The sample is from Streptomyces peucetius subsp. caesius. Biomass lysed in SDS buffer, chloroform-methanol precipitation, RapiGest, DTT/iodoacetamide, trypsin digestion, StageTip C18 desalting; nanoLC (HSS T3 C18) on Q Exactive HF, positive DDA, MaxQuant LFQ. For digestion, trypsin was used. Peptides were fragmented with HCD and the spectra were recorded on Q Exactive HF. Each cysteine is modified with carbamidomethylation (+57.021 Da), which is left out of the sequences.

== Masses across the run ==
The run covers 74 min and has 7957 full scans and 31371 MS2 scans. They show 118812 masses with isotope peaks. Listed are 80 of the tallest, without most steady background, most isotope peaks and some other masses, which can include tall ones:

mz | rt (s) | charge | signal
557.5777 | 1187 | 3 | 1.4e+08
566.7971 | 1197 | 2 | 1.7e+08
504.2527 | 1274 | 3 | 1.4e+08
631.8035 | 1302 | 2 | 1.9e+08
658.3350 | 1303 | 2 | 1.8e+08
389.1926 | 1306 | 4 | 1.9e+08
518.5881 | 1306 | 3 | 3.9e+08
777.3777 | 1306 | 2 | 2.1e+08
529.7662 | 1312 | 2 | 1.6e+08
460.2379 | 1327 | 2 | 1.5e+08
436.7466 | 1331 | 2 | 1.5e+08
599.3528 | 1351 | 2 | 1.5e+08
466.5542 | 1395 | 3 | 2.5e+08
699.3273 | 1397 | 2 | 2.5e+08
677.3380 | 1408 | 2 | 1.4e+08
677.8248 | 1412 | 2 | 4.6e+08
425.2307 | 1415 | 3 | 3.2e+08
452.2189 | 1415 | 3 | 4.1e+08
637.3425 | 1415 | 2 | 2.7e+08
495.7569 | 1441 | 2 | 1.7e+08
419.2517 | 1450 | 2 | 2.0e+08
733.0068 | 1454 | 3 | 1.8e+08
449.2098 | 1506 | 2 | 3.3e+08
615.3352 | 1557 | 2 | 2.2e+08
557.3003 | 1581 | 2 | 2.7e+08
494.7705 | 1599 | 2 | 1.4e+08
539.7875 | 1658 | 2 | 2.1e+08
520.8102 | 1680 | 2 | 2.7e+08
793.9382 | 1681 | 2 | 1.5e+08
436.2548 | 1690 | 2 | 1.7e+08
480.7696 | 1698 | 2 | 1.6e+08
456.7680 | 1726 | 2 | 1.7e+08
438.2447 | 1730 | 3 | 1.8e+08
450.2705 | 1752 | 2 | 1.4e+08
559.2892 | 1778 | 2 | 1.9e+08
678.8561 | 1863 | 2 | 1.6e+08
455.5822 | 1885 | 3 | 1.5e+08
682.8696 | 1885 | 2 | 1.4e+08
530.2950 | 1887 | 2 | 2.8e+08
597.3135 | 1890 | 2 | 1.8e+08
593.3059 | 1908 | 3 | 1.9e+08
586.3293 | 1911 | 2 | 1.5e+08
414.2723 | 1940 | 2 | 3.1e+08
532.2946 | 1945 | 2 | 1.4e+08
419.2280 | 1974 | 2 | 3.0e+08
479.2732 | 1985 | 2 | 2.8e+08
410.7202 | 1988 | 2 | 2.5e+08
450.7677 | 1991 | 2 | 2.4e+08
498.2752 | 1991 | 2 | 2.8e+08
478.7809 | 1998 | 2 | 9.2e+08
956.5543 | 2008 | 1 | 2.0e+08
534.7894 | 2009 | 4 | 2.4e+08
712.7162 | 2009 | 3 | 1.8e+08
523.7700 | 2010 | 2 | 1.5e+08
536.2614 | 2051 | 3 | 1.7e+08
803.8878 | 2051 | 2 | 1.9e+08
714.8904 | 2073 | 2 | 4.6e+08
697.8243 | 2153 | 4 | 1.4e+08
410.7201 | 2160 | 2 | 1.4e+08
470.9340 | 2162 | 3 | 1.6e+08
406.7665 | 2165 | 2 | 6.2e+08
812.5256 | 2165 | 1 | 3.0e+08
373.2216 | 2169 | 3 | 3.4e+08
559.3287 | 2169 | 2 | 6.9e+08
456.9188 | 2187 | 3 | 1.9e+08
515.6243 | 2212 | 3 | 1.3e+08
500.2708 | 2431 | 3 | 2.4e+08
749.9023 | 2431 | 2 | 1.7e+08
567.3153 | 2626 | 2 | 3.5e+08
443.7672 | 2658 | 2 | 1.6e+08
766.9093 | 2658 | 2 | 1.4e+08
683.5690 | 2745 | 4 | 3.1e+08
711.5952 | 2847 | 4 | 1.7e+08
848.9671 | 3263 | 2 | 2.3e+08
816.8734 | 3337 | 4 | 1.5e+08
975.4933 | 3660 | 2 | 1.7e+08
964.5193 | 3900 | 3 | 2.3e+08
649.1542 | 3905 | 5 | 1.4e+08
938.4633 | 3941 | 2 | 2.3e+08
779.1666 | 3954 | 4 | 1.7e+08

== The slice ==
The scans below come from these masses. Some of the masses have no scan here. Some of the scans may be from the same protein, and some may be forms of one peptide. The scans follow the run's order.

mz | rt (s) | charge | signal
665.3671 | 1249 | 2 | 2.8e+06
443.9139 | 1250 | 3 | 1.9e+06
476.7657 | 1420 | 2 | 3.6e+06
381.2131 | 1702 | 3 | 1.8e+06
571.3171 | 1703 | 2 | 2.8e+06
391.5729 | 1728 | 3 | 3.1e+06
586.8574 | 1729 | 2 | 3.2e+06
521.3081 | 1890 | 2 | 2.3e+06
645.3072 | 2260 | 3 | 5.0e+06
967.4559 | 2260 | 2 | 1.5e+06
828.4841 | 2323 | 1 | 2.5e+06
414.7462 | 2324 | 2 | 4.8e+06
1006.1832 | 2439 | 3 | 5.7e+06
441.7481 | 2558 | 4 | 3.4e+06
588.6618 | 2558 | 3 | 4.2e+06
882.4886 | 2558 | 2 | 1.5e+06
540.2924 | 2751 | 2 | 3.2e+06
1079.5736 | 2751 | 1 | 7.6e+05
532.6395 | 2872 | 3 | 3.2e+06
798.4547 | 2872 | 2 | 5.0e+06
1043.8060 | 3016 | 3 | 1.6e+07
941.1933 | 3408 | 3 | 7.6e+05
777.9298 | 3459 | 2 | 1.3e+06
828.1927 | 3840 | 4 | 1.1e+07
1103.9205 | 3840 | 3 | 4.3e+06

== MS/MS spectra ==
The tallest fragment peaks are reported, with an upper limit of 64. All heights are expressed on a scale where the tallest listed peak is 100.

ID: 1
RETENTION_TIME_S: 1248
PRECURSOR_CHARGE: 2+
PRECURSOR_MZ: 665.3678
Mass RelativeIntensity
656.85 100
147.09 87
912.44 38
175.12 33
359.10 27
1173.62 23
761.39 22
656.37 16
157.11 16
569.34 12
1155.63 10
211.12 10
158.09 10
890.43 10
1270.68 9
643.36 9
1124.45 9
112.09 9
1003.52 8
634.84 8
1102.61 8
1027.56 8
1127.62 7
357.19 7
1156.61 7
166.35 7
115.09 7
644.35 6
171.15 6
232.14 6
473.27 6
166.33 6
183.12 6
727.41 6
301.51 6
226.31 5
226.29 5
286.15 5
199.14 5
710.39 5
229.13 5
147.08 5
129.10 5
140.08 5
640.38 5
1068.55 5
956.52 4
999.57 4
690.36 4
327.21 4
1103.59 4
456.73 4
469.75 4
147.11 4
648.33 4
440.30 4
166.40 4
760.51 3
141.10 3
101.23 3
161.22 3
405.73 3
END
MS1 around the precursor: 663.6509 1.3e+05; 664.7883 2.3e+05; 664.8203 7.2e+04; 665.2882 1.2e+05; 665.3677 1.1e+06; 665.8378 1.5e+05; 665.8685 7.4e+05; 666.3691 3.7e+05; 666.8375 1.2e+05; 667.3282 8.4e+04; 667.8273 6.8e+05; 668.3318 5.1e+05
Candidate peptides:
  RAVIEASTQAGAR (firm, 99%)
Fragment assignments: 656.85: p-NH3^2; 175.12: y1; 1173.62: y12; 761.39: y8; 656.37: p-H2O^2; 157.11: y1-H2O; 569.34: b5; 1155.63: b12; 211.12: b2-NH3; 158.09: y1-NH3; 890.43: y9; 112.09: immonium R-NH3; 1003.52: y10; 1027.56: b10; 1127.62: a12; 357.19: y4-NH3; 1156.61: y12-NH3; 727.41: b7; 286.15: y3-NH3; 710.39: b7-NH3; 229.13: y2-NH3; 640.38: b6; 956.52: b9; 690.36: y7; 327.21: b3; 469.75: b9-H2O^2; 440.30: b4; 405.73: b8-H2O^2

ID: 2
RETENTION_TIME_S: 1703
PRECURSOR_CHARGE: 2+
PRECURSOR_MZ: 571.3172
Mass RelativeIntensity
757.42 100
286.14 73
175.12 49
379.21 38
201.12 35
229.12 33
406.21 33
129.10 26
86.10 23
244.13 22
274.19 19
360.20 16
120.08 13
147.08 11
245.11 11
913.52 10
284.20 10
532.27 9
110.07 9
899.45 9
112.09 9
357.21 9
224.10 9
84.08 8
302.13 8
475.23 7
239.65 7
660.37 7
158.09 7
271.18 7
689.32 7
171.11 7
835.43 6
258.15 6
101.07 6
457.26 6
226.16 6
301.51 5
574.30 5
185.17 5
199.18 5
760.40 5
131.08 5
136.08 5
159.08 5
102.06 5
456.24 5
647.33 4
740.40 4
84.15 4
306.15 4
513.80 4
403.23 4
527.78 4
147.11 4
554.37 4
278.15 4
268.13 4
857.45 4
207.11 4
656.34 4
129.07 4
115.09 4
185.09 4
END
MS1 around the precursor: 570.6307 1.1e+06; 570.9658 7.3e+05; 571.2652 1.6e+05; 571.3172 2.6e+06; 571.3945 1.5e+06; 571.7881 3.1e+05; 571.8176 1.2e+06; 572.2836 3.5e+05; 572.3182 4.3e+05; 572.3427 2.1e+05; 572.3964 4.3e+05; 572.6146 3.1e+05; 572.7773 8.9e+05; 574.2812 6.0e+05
Candidate peptides:
  DLGVPKEEVR (firm, 99%)
Fragment assignments: 757.42: y6; 286.14: b3; 175.12: y1; 379.21: y6^2; 201.12: a2; 229.12: b2; 86.10: immonium L/I; 274.19: y2; 913.52: y8; 532.27: y4; 112.09: immonium R-NH3; 84.08: immonium K-NH3; 660.37: y5; 158.09: y1-NH3; 171.11: int LG; 258.15: a3; 457.26: y8^2; 226.16: int PK; 102.06: immonium E; 740.40: y6-NH3; 513.80: y9^2; 403.23: y3; 268.13: b3-H2O

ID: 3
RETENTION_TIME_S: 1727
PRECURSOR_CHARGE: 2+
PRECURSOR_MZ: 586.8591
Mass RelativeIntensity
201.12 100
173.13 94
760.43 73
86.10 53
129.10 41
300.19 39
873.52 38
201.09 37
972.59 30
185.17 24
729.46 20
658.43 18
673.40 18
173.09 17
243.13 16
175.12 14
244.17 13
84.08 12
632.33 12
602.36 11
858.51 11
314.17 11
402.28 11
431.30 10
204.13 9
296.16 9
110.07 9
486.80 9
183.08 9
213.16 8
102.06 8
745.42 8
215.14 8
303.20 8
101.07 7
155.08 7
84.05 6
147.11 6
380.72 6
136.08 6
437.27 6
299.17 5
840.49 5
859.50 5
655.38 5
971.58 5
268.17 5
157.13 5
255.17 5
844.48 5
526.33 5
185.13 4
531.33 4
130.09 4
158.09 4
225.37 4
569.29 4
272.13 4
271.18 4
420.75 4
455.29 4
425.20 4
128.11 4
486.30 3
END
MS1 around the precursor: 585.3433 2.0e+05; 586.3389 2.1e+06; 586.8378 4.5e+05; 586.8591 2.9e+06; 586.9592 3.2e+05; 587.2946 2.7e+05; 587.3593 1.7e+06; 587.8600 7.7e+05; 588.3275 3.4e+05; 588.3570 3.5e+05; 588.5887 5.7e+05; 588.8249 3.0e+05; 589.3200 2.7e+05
Candidate peptides:
  TVVISAAEVRK (good, 90%)
Fragment assignments: 201.12: b2; 173.13: a2; 760.43: y7; 86.10: immonium L/I; 129.10: y1-H2O; 300.19: b3; 873.52: y8; 972.59: y9; 185.17: int VI-CO; 673.40: y6; 84.08: immonium K-NH3; 602.36: y5; 402.28: y3; 486.80: y9^2; 213.16: int VI; 102.06: immonium E; 84.05: immonium E-H2O; 147.11: y1; 380.72: y7^2; 437.27: y8^2; 531.33: y4; 130.09: y1-NH3; 272.13: int AAE
Probable second peptide in the scan: EALEAAGVKVGK/2 at m/z 586.34, with 201.09: b2; 204.13: y2; 303.20: y3; 314.17: b3; 431.30: y4; 658.43: y7; 729.46: y8; 858.51: y9

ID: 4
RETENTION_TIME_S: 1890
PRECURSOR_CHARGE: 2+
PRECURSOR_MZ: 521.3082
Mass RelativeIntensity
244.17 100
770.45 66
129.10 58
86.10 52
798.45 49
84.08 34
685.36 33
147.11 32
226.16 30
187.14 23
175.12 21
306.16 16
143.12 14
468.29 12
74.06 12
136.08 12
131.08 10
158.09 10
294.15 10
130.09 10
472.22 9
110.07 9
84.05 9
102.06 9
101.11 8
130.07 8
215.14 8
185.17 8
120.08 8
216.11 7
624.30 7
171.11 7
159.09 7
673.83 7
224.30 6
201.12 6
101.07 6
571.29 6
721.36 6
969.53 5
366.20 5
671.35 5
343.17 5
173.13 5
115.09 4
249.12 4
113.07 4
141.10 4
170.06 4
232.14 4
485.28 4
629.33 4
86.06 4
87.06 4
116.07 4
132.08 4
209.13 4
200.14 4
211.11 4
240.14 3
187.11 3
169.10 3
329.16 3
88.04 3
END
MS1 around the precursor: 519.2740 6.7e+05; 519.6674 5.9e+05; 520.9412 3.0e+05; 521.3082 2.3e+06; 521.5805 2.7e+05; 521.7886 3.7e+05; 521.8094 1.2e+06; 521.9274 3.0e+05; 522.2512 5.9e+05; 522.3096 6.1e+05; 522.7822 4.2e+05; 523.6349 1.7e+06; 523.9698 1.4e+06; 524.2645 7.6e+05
Candidate peptides:
  GRDLVSGLPK (good, 90%)
Fragment assignments: 244.17: y2; 770.45: a8; 129.10: y1-H2O; 86.10: immonium L/I; 798.45: b8; 84.08: immonium K-NH3; 685.36: b7; 147.11: y1; 226.16: y2-H2O; 306.16: b6-NH3^2; 130.09: y1-NH3; 101.11: immonium K; 329.16: b3; 88.04: immonium D

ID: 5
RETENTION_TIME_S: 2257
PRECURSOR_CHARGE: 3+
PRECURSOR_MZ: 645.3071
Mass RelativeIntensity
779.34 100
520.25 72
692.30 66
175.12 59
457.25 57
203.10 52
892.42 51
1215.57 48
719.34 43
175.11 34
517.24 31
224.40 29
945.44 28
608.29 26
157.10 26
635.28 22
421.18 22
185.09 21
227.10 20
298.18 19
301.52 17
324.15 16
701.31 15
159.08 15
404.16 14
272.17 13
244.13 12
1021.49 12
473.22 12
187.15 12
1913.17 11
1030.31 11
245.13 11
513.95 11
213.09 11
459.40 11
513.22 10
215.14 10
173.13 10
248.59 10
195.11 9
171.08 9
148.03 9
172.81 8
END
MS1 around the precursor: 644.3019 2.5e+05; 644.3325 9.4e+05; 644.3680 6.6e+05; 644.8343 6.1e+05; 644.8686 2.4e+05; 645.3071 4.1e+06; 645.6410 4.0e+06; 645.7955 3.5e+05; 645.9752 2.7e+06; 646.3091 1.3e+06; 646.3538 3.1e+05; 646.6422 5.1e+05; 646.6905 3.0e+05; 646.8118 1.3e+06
Candidate peptides:
  TTLDKCPPELSGDVMDR (firm, 98%)
Fragment assignments: 779.34: y7; 520.25: y4; 692.30: y6; 175.12: y1; 203.10: b2; 892.42: y8; 1215.57: y11; 719.34: b6; 175.11: a2; 517.24: int LDKC; 608.29: y11^2; 635.28: y5; 421.18: y3; 185.09: b2-H2O; 227.10: int PE; 298.18: b3-H2O; 404.16: y3-NH3; 244.13: int DK; 187.15: int TL-CO; 215.14: int TL; 195.11: int PP

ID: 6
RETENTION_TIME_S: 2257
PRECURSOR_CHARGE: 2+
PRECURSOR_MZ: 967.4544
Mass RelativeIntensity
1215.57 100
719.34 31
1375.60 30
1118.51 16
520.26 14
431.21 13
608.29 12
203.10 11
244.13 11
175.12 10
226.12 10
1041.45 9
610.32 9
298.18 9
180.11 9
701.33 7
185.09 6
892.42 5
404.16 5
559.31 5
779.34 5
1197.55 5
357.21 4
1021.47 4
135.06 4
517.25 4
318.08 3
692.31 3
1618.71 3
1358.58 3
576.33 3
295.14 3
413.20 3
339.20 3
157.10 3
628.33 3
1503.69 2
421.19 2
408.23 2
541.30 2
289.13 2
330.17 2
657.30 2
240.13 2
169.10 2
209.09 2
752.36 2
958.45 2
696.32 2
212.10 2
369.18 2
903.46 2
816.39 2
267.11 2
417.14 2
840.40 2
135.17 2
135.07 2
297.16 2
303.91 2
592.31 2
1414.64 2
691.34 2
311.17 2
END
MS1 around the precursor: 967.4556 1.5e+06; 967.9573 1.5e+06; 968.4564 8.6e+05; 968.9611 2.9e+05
Same neutral mass as scan 5, in a different charge state and at about the same time. Recurring here: that scan's y1, y3, y4, y6, y7, y8, y11 and y11^2.
Candidate peptides:
  TTLDKCPPELSGDVMDR (firm, 99%)
Fragment assignments: 1215.57: y11; 719.34: b6; 1375.60: y12; 1118.51: y10; 520.26: y4; 431.21: b4; 608.29: y11^2; 203.10: b2; 244.13: int DK; 175.12: y1; 298.18: b3-H2O; 701.33: b6-H2O; 185.09: b2-H2O; 892.42: y8; 404.16: y3-NH3; 559.31: b5; 779.34: y7; 1197.55: y11-H2O; 357.21: int LDK; 1021.47: y9; 517.25: int LDKC; 692.31: y6; 1618.71: y14; 1358.58: y12-NH3; 413.20: b4-H2O; 1503.69: y13; 421.19: y3; 541.30: b5-H2O; 289.13: int KC; 330.17: int TLD; 752.36: y13^2; 958.45: p-H2O^2; 816.39: b7; 1414.64: b13; 691.34: a6

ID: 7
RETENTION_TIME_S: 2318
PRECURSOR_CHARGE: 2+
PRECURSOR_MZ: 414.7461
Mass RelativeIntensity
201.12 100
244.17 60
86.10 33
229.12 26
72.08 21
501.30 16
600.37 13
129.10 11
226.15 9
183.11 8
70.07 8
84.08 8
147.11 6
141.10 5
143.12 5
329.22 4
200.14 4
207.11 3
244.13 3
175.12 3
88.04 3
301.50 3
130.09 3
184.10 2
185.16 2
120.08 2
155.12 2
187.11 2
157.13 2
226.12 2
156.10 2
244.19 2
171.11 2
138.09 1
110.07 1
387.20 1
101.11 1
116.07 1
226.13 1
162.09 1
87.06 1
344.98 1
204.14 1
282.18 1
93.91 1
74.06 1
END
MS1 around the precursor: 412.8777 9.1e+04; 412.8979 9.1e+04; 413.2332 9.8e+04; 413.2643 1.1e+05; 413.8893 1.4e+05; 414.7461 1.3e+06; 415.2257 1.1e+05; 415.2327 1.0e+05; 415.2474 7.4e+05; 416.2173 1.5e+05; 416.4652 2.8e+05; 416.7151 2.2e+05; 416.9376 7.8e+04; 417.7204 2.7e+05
Candidate peptides:
  DLVSGLPK (good, 95%)
Fragment assignments: 201.12: a2; 244.17: y2; 86.10: immonium L/I; 229.12: b2; 72.08: immonium V; 501.30: y5; 600.37: y6; 129.10: y1-H2O; 226.15: y2-H2O; 70.07: immonium P; 84.08: immonium K-NH3; 147.11: y1; 143.12: int GL-CO; 88.04: a1; 130.09: y1-NH3; 187.11: int VS; 171.11: int GL; 101.11: immonium K

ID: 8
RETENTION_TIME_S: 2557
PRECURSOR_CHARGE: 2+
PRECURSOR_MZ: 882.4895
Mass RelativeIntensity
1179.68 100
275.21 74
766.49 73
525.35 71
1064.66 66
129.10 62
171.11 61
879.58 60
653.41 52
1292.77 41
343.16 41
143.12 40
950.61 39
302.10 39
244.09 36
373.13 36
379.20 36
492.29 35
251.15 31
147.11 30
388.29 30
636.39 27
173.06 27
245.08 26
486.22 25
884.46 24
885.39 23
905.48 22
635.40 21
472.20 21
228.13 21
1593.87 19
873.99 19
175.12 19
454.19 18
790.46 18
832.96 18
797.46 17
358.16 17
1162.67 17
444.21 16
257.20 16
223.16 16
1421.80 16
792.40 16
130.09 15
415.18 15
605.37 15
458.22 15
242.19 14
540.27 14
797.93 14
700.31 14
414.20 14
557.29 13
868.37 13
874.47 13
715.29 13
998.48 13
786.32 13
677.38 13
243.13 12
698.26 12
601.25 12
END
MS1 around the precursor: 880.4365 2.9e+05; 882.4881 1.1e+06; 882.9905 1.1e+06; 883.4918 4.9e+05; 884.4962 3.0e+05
Candidate peptides:
  VAGDELDNAIIQHIKK (firm, 99%)
Fragment assignments: 1179.68: y10; 275.21: y2; 766.49: y6; 525.35: y4; 1064.66: y9; 129.10: y1-H2O; 171.11: b2; 879.58: y7; 653.41: y5; 1292.77: y11; 343.16: b4; 143.12: a2; 950.61: y8; 302.10: int GDE; 244.09: int AGD; 373.13: int AGDE; 492.29: int IIQH; 251.15: int HI; 147.11: y1; 388.29: y3; 636.39: y5-NH3; 173.06: int GD; 245.08: int DE; 885.39: b9; 472.20: b5; 228.13: b3; 1593.87: y14; 454.19: b5-H2O; 832.96: y15^2; 358.16: int DEL; 1162.67: y10-NH3; 257.20: y2-H2O; 223.16: int HI-CO; 1421.80: y12; 130.09: y1-NH3; 415.18: int GDEL; 242.19: int IK; 700.31: b7; 414.20: int LDNA; 868.37: b9-NH3; 998.48: b10; 243.13: int EL

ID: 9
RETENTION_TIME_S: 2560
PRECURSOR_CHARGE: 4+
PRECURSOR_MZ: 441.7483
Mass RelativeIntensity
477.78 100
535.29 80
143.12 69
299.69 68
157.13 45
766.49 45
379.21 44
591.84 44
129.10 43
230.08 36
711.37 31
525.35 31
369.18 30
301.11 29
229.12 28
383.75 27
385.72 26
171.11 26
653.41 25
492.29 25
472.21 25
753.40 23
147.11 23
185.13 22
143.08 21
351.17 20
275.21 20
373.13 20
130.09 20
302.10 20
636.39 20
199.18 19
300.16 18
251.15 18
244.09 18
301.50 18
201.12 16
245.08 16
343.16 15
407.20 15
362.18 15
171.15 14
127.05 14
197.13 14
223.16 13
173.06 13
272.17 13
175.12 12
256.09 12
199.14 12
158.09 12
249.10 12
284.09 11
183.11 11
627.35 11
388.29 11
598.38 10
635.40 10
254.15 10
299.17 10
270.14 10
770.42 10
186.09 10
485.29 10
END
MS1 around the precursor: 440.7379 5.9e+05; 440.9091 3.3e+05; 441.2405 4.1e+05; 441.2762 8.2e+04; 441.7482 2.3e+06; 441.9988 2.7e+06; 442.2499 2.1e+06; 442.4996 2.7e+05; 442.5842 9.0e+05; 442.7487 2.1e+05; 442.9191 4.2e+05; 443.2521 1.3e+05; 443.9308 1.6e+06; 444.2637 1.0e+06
Same neutral mass as scan 8, at another charge and at about the same time. Shared peaks include scan 8's b4, b5, y1, y2, y3, y4, y5 and y6.
Candidate peptides:
  VAGDELDNAIIQHIKK (firm, 99%)
Fragment assignments: 143.12: a2; 766.49: y6; 379.21: int IQH; 129.10: y1-H2O; 525.35: y4; 301.11: int DNA; 383.75: y6^2; 171.11: b2; 653.41: y5; 492.29: int IIQH; 472.21: b5; 147.11: y1; 275.21: y2; 373.13: int AGDE; 130.09: y1-NH3; 302.10: int GDE; 636.39: y5-NH3; 244.09: int AGD; 343.16: b4; 284.09: int GDE-H2O; 388.29: y3; 299.17: int NAI

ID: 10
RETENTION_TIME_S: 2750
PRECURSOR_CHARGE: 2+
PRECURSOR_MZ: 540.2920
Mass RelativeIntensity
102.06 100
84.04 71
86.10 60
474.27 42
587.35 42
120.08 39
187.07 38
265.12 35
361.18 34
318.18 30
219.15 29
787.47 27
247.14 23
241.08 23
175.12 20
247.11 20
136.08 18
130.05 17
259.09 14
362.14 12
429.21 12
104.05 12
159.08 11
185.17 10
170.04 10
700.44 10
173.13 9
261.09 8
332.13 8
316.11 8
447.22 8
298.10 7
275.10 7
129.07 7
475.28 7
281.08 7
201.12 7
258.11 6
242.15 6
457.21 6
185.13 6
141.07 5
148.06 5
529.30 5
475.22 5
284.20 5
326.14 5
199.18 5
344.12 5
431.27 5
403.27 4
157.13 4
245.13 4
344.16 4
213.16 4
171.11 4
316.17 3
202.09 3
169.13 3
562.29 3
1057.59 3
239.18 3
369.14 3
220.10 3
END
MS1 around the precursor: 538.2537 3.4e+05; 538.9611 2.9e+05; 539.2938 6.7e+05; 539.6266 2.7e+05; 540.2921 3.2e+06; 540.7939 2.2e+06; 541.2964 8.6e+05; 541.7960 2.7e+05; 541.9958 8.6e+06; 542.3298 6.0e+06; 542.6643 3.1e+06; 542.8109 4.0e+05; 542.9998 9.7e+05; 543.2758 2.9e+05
Candidate peptides:
  EYSLLLGER (firm, 99%)
Fragment assignments: 102.06: a1; 84.04: immonium E-H2O; 86.10: immonium L/I; 474.27: y4; 587.35: y5; 187.07: int GE; 265.12: a2; 361.18: y3; 787.47: y7; 175.12: y1; 136.08: immonium Y; 362.14: b3-H2O; 159.08: int GE-CO; 700.44: y6; 173.13: int SL-CO; 275.10: b2-H2O; 201.12: int SL; 475.22: b4-H2O; 284.20: int LLG; 344.16: y3-NH3; 171.11: int LG

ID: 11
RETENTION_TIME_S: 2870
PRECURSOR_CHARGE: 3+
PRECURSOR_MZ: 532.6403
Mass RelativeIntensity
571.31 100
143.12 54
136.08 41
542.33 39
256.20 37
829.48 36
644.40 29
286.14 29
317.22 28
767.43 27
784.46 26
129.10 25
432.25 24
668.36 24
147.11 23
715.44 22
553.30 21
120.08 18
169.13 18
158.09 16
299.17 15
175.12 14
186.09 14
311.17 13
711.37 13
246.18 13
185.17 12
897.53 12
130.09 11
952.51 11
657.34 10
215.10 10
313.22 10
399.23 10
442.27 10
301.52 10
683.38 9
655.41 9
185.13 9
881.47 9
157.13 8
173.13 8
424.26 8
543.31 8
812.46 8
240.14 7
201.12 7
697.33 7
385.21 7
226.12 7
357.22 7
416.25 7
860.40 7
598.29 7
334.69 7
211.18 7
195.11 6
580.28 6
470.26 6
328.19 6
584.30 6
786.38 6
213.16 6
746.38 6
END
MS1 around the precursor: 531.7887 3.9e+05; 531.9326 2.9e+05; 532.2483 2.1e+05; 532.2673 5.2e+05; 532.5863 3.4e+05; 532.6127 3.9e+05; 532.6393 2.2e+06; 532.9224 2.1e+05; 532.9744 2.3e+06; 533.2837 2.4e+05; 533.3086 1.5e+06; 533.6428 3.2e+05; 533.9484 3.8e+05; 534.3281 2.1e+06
Candidate peptides:
  KAIEEPVNAIVDAVK (firm, 99%)
Fragment assignments: 571.31: b5; 829.48: y8; 644.40: y6; 286.14: int VDA; 317.22: y3; 767.43: b7; 129.10: y1-H2O; 432.25: y4; 668.36: b6; 147.11: y1; 715.44: y7; 553.30: b5-H2O; 158.09: int NA-CO; 299.17: int NAI; 186.09: int NA; 311.17: int PVN; 246.18: y2; 185.17: int IV-CO; 130.09: y1-NH3; 952.51: b9; 215.10: int VD; 313.22: b3; 399.23: int AIVD; 442.27: b4; 185.13: int AI; 881.47: b8; 157.13: int AI-CO; 424.26: b4-H2O; 543.31: a5; 812.46: y8-NH3; 385.21: int VDAV; 334.69: b6^2; 328.19: int IVD; 213.16: int IV

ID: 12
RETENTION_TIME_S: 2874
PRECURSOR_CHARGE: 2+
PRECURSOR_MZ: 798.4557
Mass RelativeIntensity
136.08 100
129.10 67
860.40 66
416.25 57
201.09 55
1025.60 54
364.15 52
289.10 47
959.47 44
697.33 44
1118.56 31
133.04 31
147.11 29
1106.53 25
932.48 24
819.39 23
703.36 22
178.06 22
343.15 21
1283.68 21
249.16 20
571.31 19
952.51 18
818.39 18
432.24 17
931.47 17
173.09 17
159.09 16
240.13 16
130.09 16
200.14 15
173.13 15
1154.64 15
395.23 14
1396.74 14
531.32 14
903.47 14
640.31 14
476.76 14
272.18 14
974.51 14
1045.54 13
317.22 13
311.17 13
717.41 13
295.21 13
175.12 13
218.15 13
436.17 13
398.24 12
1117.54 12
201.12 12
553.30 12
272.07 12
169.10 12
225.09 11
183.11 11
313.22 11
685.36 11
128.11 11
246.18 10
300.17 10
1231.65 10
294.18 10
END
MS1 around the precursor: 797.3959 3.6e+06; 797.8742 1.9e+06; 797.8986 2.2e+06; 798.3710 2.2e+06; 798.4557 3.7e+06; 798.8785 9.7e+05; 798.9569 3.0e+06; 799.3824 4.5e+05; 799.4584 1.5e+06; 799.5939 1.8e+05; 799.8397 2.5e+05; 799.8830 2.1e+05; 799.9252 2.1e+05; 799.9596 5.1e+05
The same neutral mass as scan 11, in a different charge state and at about the same time. Recurring here: scan 11's b3, b5, b9, y1, y2, y3 and y4.
Candidate peptides:
  KAIEEPVNAIVDAVK (firm, 99%)
Fragment assignments: 129.10: y1-H2O; 1025.60: y10; 147.11: y1; 1283.68: y12; 571.31: b5; 952.51: b9; 432.24: y4; 130.09: y1-NH3; 200.14: b2; 1154.64: y11; 531.32: y5; 476.76: b9^2; 317.22: y3; 311.17: int PVN; 295.21: b3-H2O; 398.24: int VNAI; 553.30: b5-H2O; 183.11: b2-NH3; 313.22: b3; 246.18: y2

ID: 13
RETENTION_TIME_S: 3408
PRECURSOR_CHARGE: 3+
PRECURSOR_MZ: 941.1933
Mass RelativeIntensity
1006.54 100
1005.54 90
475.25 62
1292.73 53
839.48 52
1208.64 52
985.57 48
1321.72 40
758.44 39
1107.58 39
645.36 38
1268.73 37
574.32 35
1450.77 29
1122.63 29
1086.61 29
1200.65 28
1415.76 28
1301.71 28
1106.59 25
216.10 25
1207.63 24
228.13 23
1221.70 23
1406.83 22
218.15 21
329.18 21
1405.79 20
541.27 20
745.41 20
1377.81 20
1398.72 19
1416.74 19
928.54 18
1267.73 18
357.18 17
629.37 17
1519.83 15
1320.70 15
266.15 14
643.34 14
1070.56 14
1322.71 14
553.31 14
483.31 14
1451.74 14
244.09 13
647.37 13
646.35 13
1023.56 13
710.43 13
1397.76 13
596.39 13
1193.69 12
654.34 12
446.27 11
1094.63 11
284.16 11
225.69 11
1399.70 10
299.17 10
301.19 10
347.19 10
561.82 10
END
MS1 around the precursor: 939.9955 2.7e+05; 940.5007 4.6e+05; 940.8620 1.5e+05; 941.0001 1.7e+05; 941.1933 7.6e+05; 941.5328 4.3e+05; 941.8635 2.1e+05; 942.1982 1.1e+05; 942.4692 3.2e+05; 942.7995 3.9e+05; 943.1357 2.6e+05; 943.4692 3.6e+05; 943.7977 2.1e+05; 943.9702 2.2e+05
Candidate peptides:
  GRGIVLNEPSVVAINTNTGGILAVGAEAK isolated at M+1 (good, 95%)
Fragment assignments: 1006.54: b10-NH3; 1005.54: b10-H2O; 475.25: y5; 1292.73: b13; 839.48: b8; 985.57: y11; 758.44: y8; 645.36: y7; 574.32: y6; 1122.63: b11; 1086.61: y12; 1200.65: y13; 1415.76: y15; 1301.71: y14; 216.10: int NT; 228.13: int LN; 1221.70: b12; 218.15: y2; 329.18: y3-H2O; 1405.79: b14; 1398.72: y15-NH3; 928.54: y10; 357.18: int LNE; 1519.83: b15; 266.15: int PSV-H2O; 553.31: b11-NH3^2; 483.31: b5; 244.09: int NE; 1023.56: b10; 710.43: b7; 1397.76: y15-H2O; 596.39: b6; 1094.63: a11; 284.16: int PSV; 299.17: int AIN; 347.19: y3; 561.82: b11^2

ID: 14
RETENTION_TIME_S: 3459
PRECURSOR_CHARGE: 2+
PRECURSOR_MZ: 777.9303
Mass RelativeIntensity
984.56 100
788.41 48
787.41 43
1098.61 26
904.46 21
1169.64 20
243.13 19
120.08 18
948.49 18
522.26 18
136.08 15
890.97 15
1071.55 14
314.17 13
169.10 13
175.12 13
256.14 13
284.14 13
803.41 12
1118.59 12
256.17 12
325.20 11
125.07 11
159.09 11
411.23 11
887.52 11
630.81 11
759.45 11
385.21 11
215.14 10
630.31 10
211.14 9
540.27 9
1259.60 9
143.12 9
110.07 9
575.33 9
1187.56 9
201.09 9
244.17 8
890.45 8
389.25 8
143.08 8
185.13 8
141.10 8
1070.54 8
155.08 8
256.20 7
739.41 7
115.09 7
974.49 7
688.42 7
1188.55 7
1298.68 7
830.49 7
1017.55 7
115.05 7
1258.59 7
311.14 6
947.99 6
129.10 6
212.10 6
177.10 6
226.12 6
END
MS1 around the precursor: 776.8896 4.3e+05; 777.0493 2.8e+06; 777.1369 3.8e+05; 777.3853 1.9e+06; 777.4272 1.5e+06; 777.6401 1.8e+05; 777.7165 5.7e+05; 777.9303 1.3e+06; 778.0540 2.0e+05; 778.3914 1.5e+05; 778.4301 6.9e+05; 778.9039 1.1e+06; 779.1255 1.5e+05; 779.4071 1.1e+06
Candidate peptides: not identified

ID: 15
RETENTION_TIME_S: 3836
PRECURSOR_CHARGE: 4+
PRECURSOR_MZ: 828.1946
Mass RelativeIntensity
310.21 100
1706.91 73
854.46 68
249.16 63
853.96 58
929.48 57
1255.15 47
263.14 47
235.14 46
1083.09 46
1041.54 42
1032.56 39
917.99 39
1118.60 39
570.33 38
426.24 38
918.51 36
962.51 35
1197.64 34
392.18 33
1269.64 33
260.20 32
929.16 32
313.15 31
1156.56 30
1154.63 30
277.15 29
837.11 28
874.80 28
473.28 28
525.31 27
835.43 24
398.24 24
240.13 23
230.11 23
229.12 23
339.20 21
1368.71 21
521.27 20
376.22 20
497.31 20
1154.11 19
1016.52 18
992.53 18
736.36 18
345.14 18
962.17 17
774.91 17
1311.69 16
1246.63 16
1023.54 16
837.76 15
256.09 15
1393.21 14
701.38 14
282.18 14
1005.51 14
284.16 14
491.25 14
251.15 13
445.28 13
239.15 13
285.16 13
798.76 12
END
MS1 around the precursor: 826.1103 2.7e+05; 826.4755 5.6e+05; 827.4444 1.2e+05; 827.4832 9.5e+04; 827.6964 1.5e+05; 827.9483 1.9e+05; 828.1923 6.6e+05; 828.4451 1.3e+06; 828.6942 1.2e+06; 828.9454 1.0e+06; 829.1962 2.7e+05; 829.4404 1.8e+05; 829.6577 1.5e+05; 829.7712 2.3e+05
Candidate peptides:
  SGAPLVYLDSAATTQKPLQVLDAERDFYLK (firm, 99%)
Fragment assignments: 310.21: int PLV; 1706.91: y14; 854.46: y14^2 M+1; 853.96: y14^2; 1255.15: y22^2; 263.14: int VY; 235.14: int VY-CO; 1083.09: y18^2; 1041.54: y8; 1032.56: y17^2; 917.99: y15^2; 1118.60: y19^2; 570.33: y4; 426.24: b5; 962.51: b19-H2O^2; 1197.64: y21^2; 392.18: int YLD; 1269.64: y10; 260.20: y2; 929.16: y24^3; 313.15: b4; 1156.56: y9; 277.15: y4-NH3^2; 837.11: y22^3; 874.80: y23^3; 473.28: int PLVY; 525.31: b6; 398.24: a5; 230.11: int TQ; 229.12: int LD; 339.20: int PLQ; 1368.71: y11; 521.27: y8^2; 376.22: int LVY; 497.31: a6; 1154.11: y20^2; 345.14: int DSAA; 962.17: y25^3; 1311.69: y23^2; 1246.63: b13; 1023.54: y8-H2O; 1393.21: y24^2; 701.38: int PLVYLD; 282.18: int APL; 491.25: int VYLD; 285.16: a4; 798.76: y21^3

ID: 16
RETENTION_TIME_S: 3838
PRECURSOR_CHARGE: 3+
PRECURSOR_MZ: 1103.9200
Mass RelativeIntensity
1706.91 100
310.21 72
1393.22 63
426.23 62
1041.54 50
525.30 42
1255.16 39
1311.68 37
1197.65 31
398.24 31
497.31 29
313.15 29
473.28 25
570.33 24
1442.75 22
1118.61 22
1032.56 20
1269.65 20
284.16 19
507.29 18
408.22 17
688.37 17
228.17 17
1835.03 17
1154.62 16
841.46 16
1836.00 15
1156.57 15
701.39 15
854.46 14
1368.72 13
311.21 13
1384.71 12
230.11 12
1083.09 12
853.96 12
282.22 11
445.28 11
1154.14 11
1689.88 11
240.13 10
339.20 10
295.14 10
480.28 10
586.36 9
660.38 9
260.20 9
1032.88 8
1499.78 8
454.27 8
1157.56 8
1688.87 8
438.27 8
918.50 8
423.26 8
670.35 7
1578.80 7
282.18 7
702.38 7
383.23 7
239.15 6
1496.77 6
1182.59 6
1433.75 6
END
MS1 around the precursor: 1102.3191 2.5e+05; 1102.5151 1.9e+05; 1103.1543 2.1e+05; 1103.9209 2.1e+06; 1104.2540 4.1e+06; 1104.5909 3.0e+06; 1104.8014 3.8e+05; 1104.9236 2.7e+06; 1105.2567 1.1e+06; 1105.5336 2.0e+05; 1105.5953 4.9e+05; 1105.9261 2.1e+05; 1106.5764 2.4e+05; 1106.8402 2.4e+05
The same neutral mass as scan 15, in a different charge state and at about the same time. The peaks in common include that scan's y17^2, y18^2, y19^2, y20^2, y21^2, y22^2, y23^2 and y24^2.
Candidate peptides:
  SGAPLVYLDSAATTQKPLQVLDAERDFYLK (firm, 99%)
Fragment assignments: 1706.91: y14; 310.21: int PLV; 1393.22: y24^2; 426.23: b5; 1041.54: y8; 525.30: b6; 1255.16: y22^2; 1311.68: y23^2; 1197.65: y21^2; 398.24: a5; 497.31: a6; 313.15: b4; 473.28: int PLVY; 570.33: y4; 1442.75: y25^2; 1118.61: y19^2; 1032.56: y17^2; 1269.65: y10; 507.29: b6-H2O; 408.22: b5-H2O; 688.37: b7; 1835.03: y15; 841.46: y6; 1156.57: y9; 701.39: int PLVYLD; 854.46: y14^2 M+1; 1368.72: y11; 1384.71: y24-NH3^2; 230.11: int TQ; 1083.09: y18^2; 853.96: y14^2; 1154.14: y20^2; 1689.88: y14-NH3; 339.20: int PLQ; 295.14: b4-H2O; 586.36: int PLVYL; 660.38: a7; 260.20: y2; 1688.87: y14-H2O; 438.27: int PLQV; 423.26: y3; 670.35: b7-H2O; 282.18: int APL; 1496.77: y12; 1433.75: y25-H2O^2

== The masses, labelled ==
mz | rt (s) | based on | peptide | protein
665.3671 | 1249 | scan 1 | RAVIEASTQAGAR | mreB
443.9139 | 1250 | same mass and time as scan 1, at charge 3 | RAVIEASTQAGAR | mreB
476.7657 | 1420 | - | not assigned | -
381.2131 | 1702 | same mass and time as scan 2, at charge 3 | DLGVPKEEVR | -
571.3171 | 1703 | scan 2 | DLGVPKEEVR | -
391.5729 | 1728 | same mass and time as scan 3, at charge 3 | TVVISAAEVRK | mreB
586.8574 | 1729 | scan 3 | TVVISAAEVRK | mreB
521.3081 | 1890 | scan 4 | GRDLVSGLPK | mreB
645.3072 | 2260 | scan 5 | TTLDKCPPELSGDVMDR | mreB
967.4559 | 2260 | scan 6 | TTLDKCPPELSGDVMDR | mreB
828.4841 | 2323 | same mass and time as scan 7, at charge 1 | DLVSGLPK | mreB
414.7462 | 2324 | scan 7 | DLVSGLPK | mreB
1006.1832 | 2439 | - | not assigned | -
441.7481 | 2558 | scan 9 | VAGDELDNAIIQHIKK | mreB
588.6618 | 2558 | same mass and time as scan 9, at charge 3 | VAGDELDNAIIQHIKK | mreB
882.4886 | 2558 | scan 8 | VAGDELDNAIIQHIKK | mreB
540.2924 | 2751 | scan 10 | EYSLLLGER | mreB
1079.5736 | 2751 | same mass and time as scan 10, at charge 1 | EYSLLLGER | mreB
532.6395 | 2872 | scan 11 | KAIEEPVNAIVDAVK | mreB
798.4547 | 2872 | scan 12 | KAIEEPVNAIVDAVK | mreB
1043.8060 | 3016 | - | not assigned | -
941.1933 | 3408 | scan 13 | GRGIVLNEPSVVAINTNTGGILAVGAEAK isolated at M+1 | mreB
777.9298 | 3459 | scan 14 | not assigned | -
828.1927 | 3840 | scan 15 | SGAPLVYLDSAATTQKPLQVLDAERDFYLK | -
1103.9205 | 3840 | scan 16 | SGAPLVYLDSAATTQKPLQVLDAERDFYLK | -

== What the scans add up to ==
- Scans 1, 3, 4, 5, 6, 7, 8, 9, 10, 11, 12 and 13: 9 peptides of Cell shape-determining protein MreB (mreB, A0ABY6IHJ0). These scans cover residues 23-51, 114-126, 179-203 and 228-279 of its 339 residues.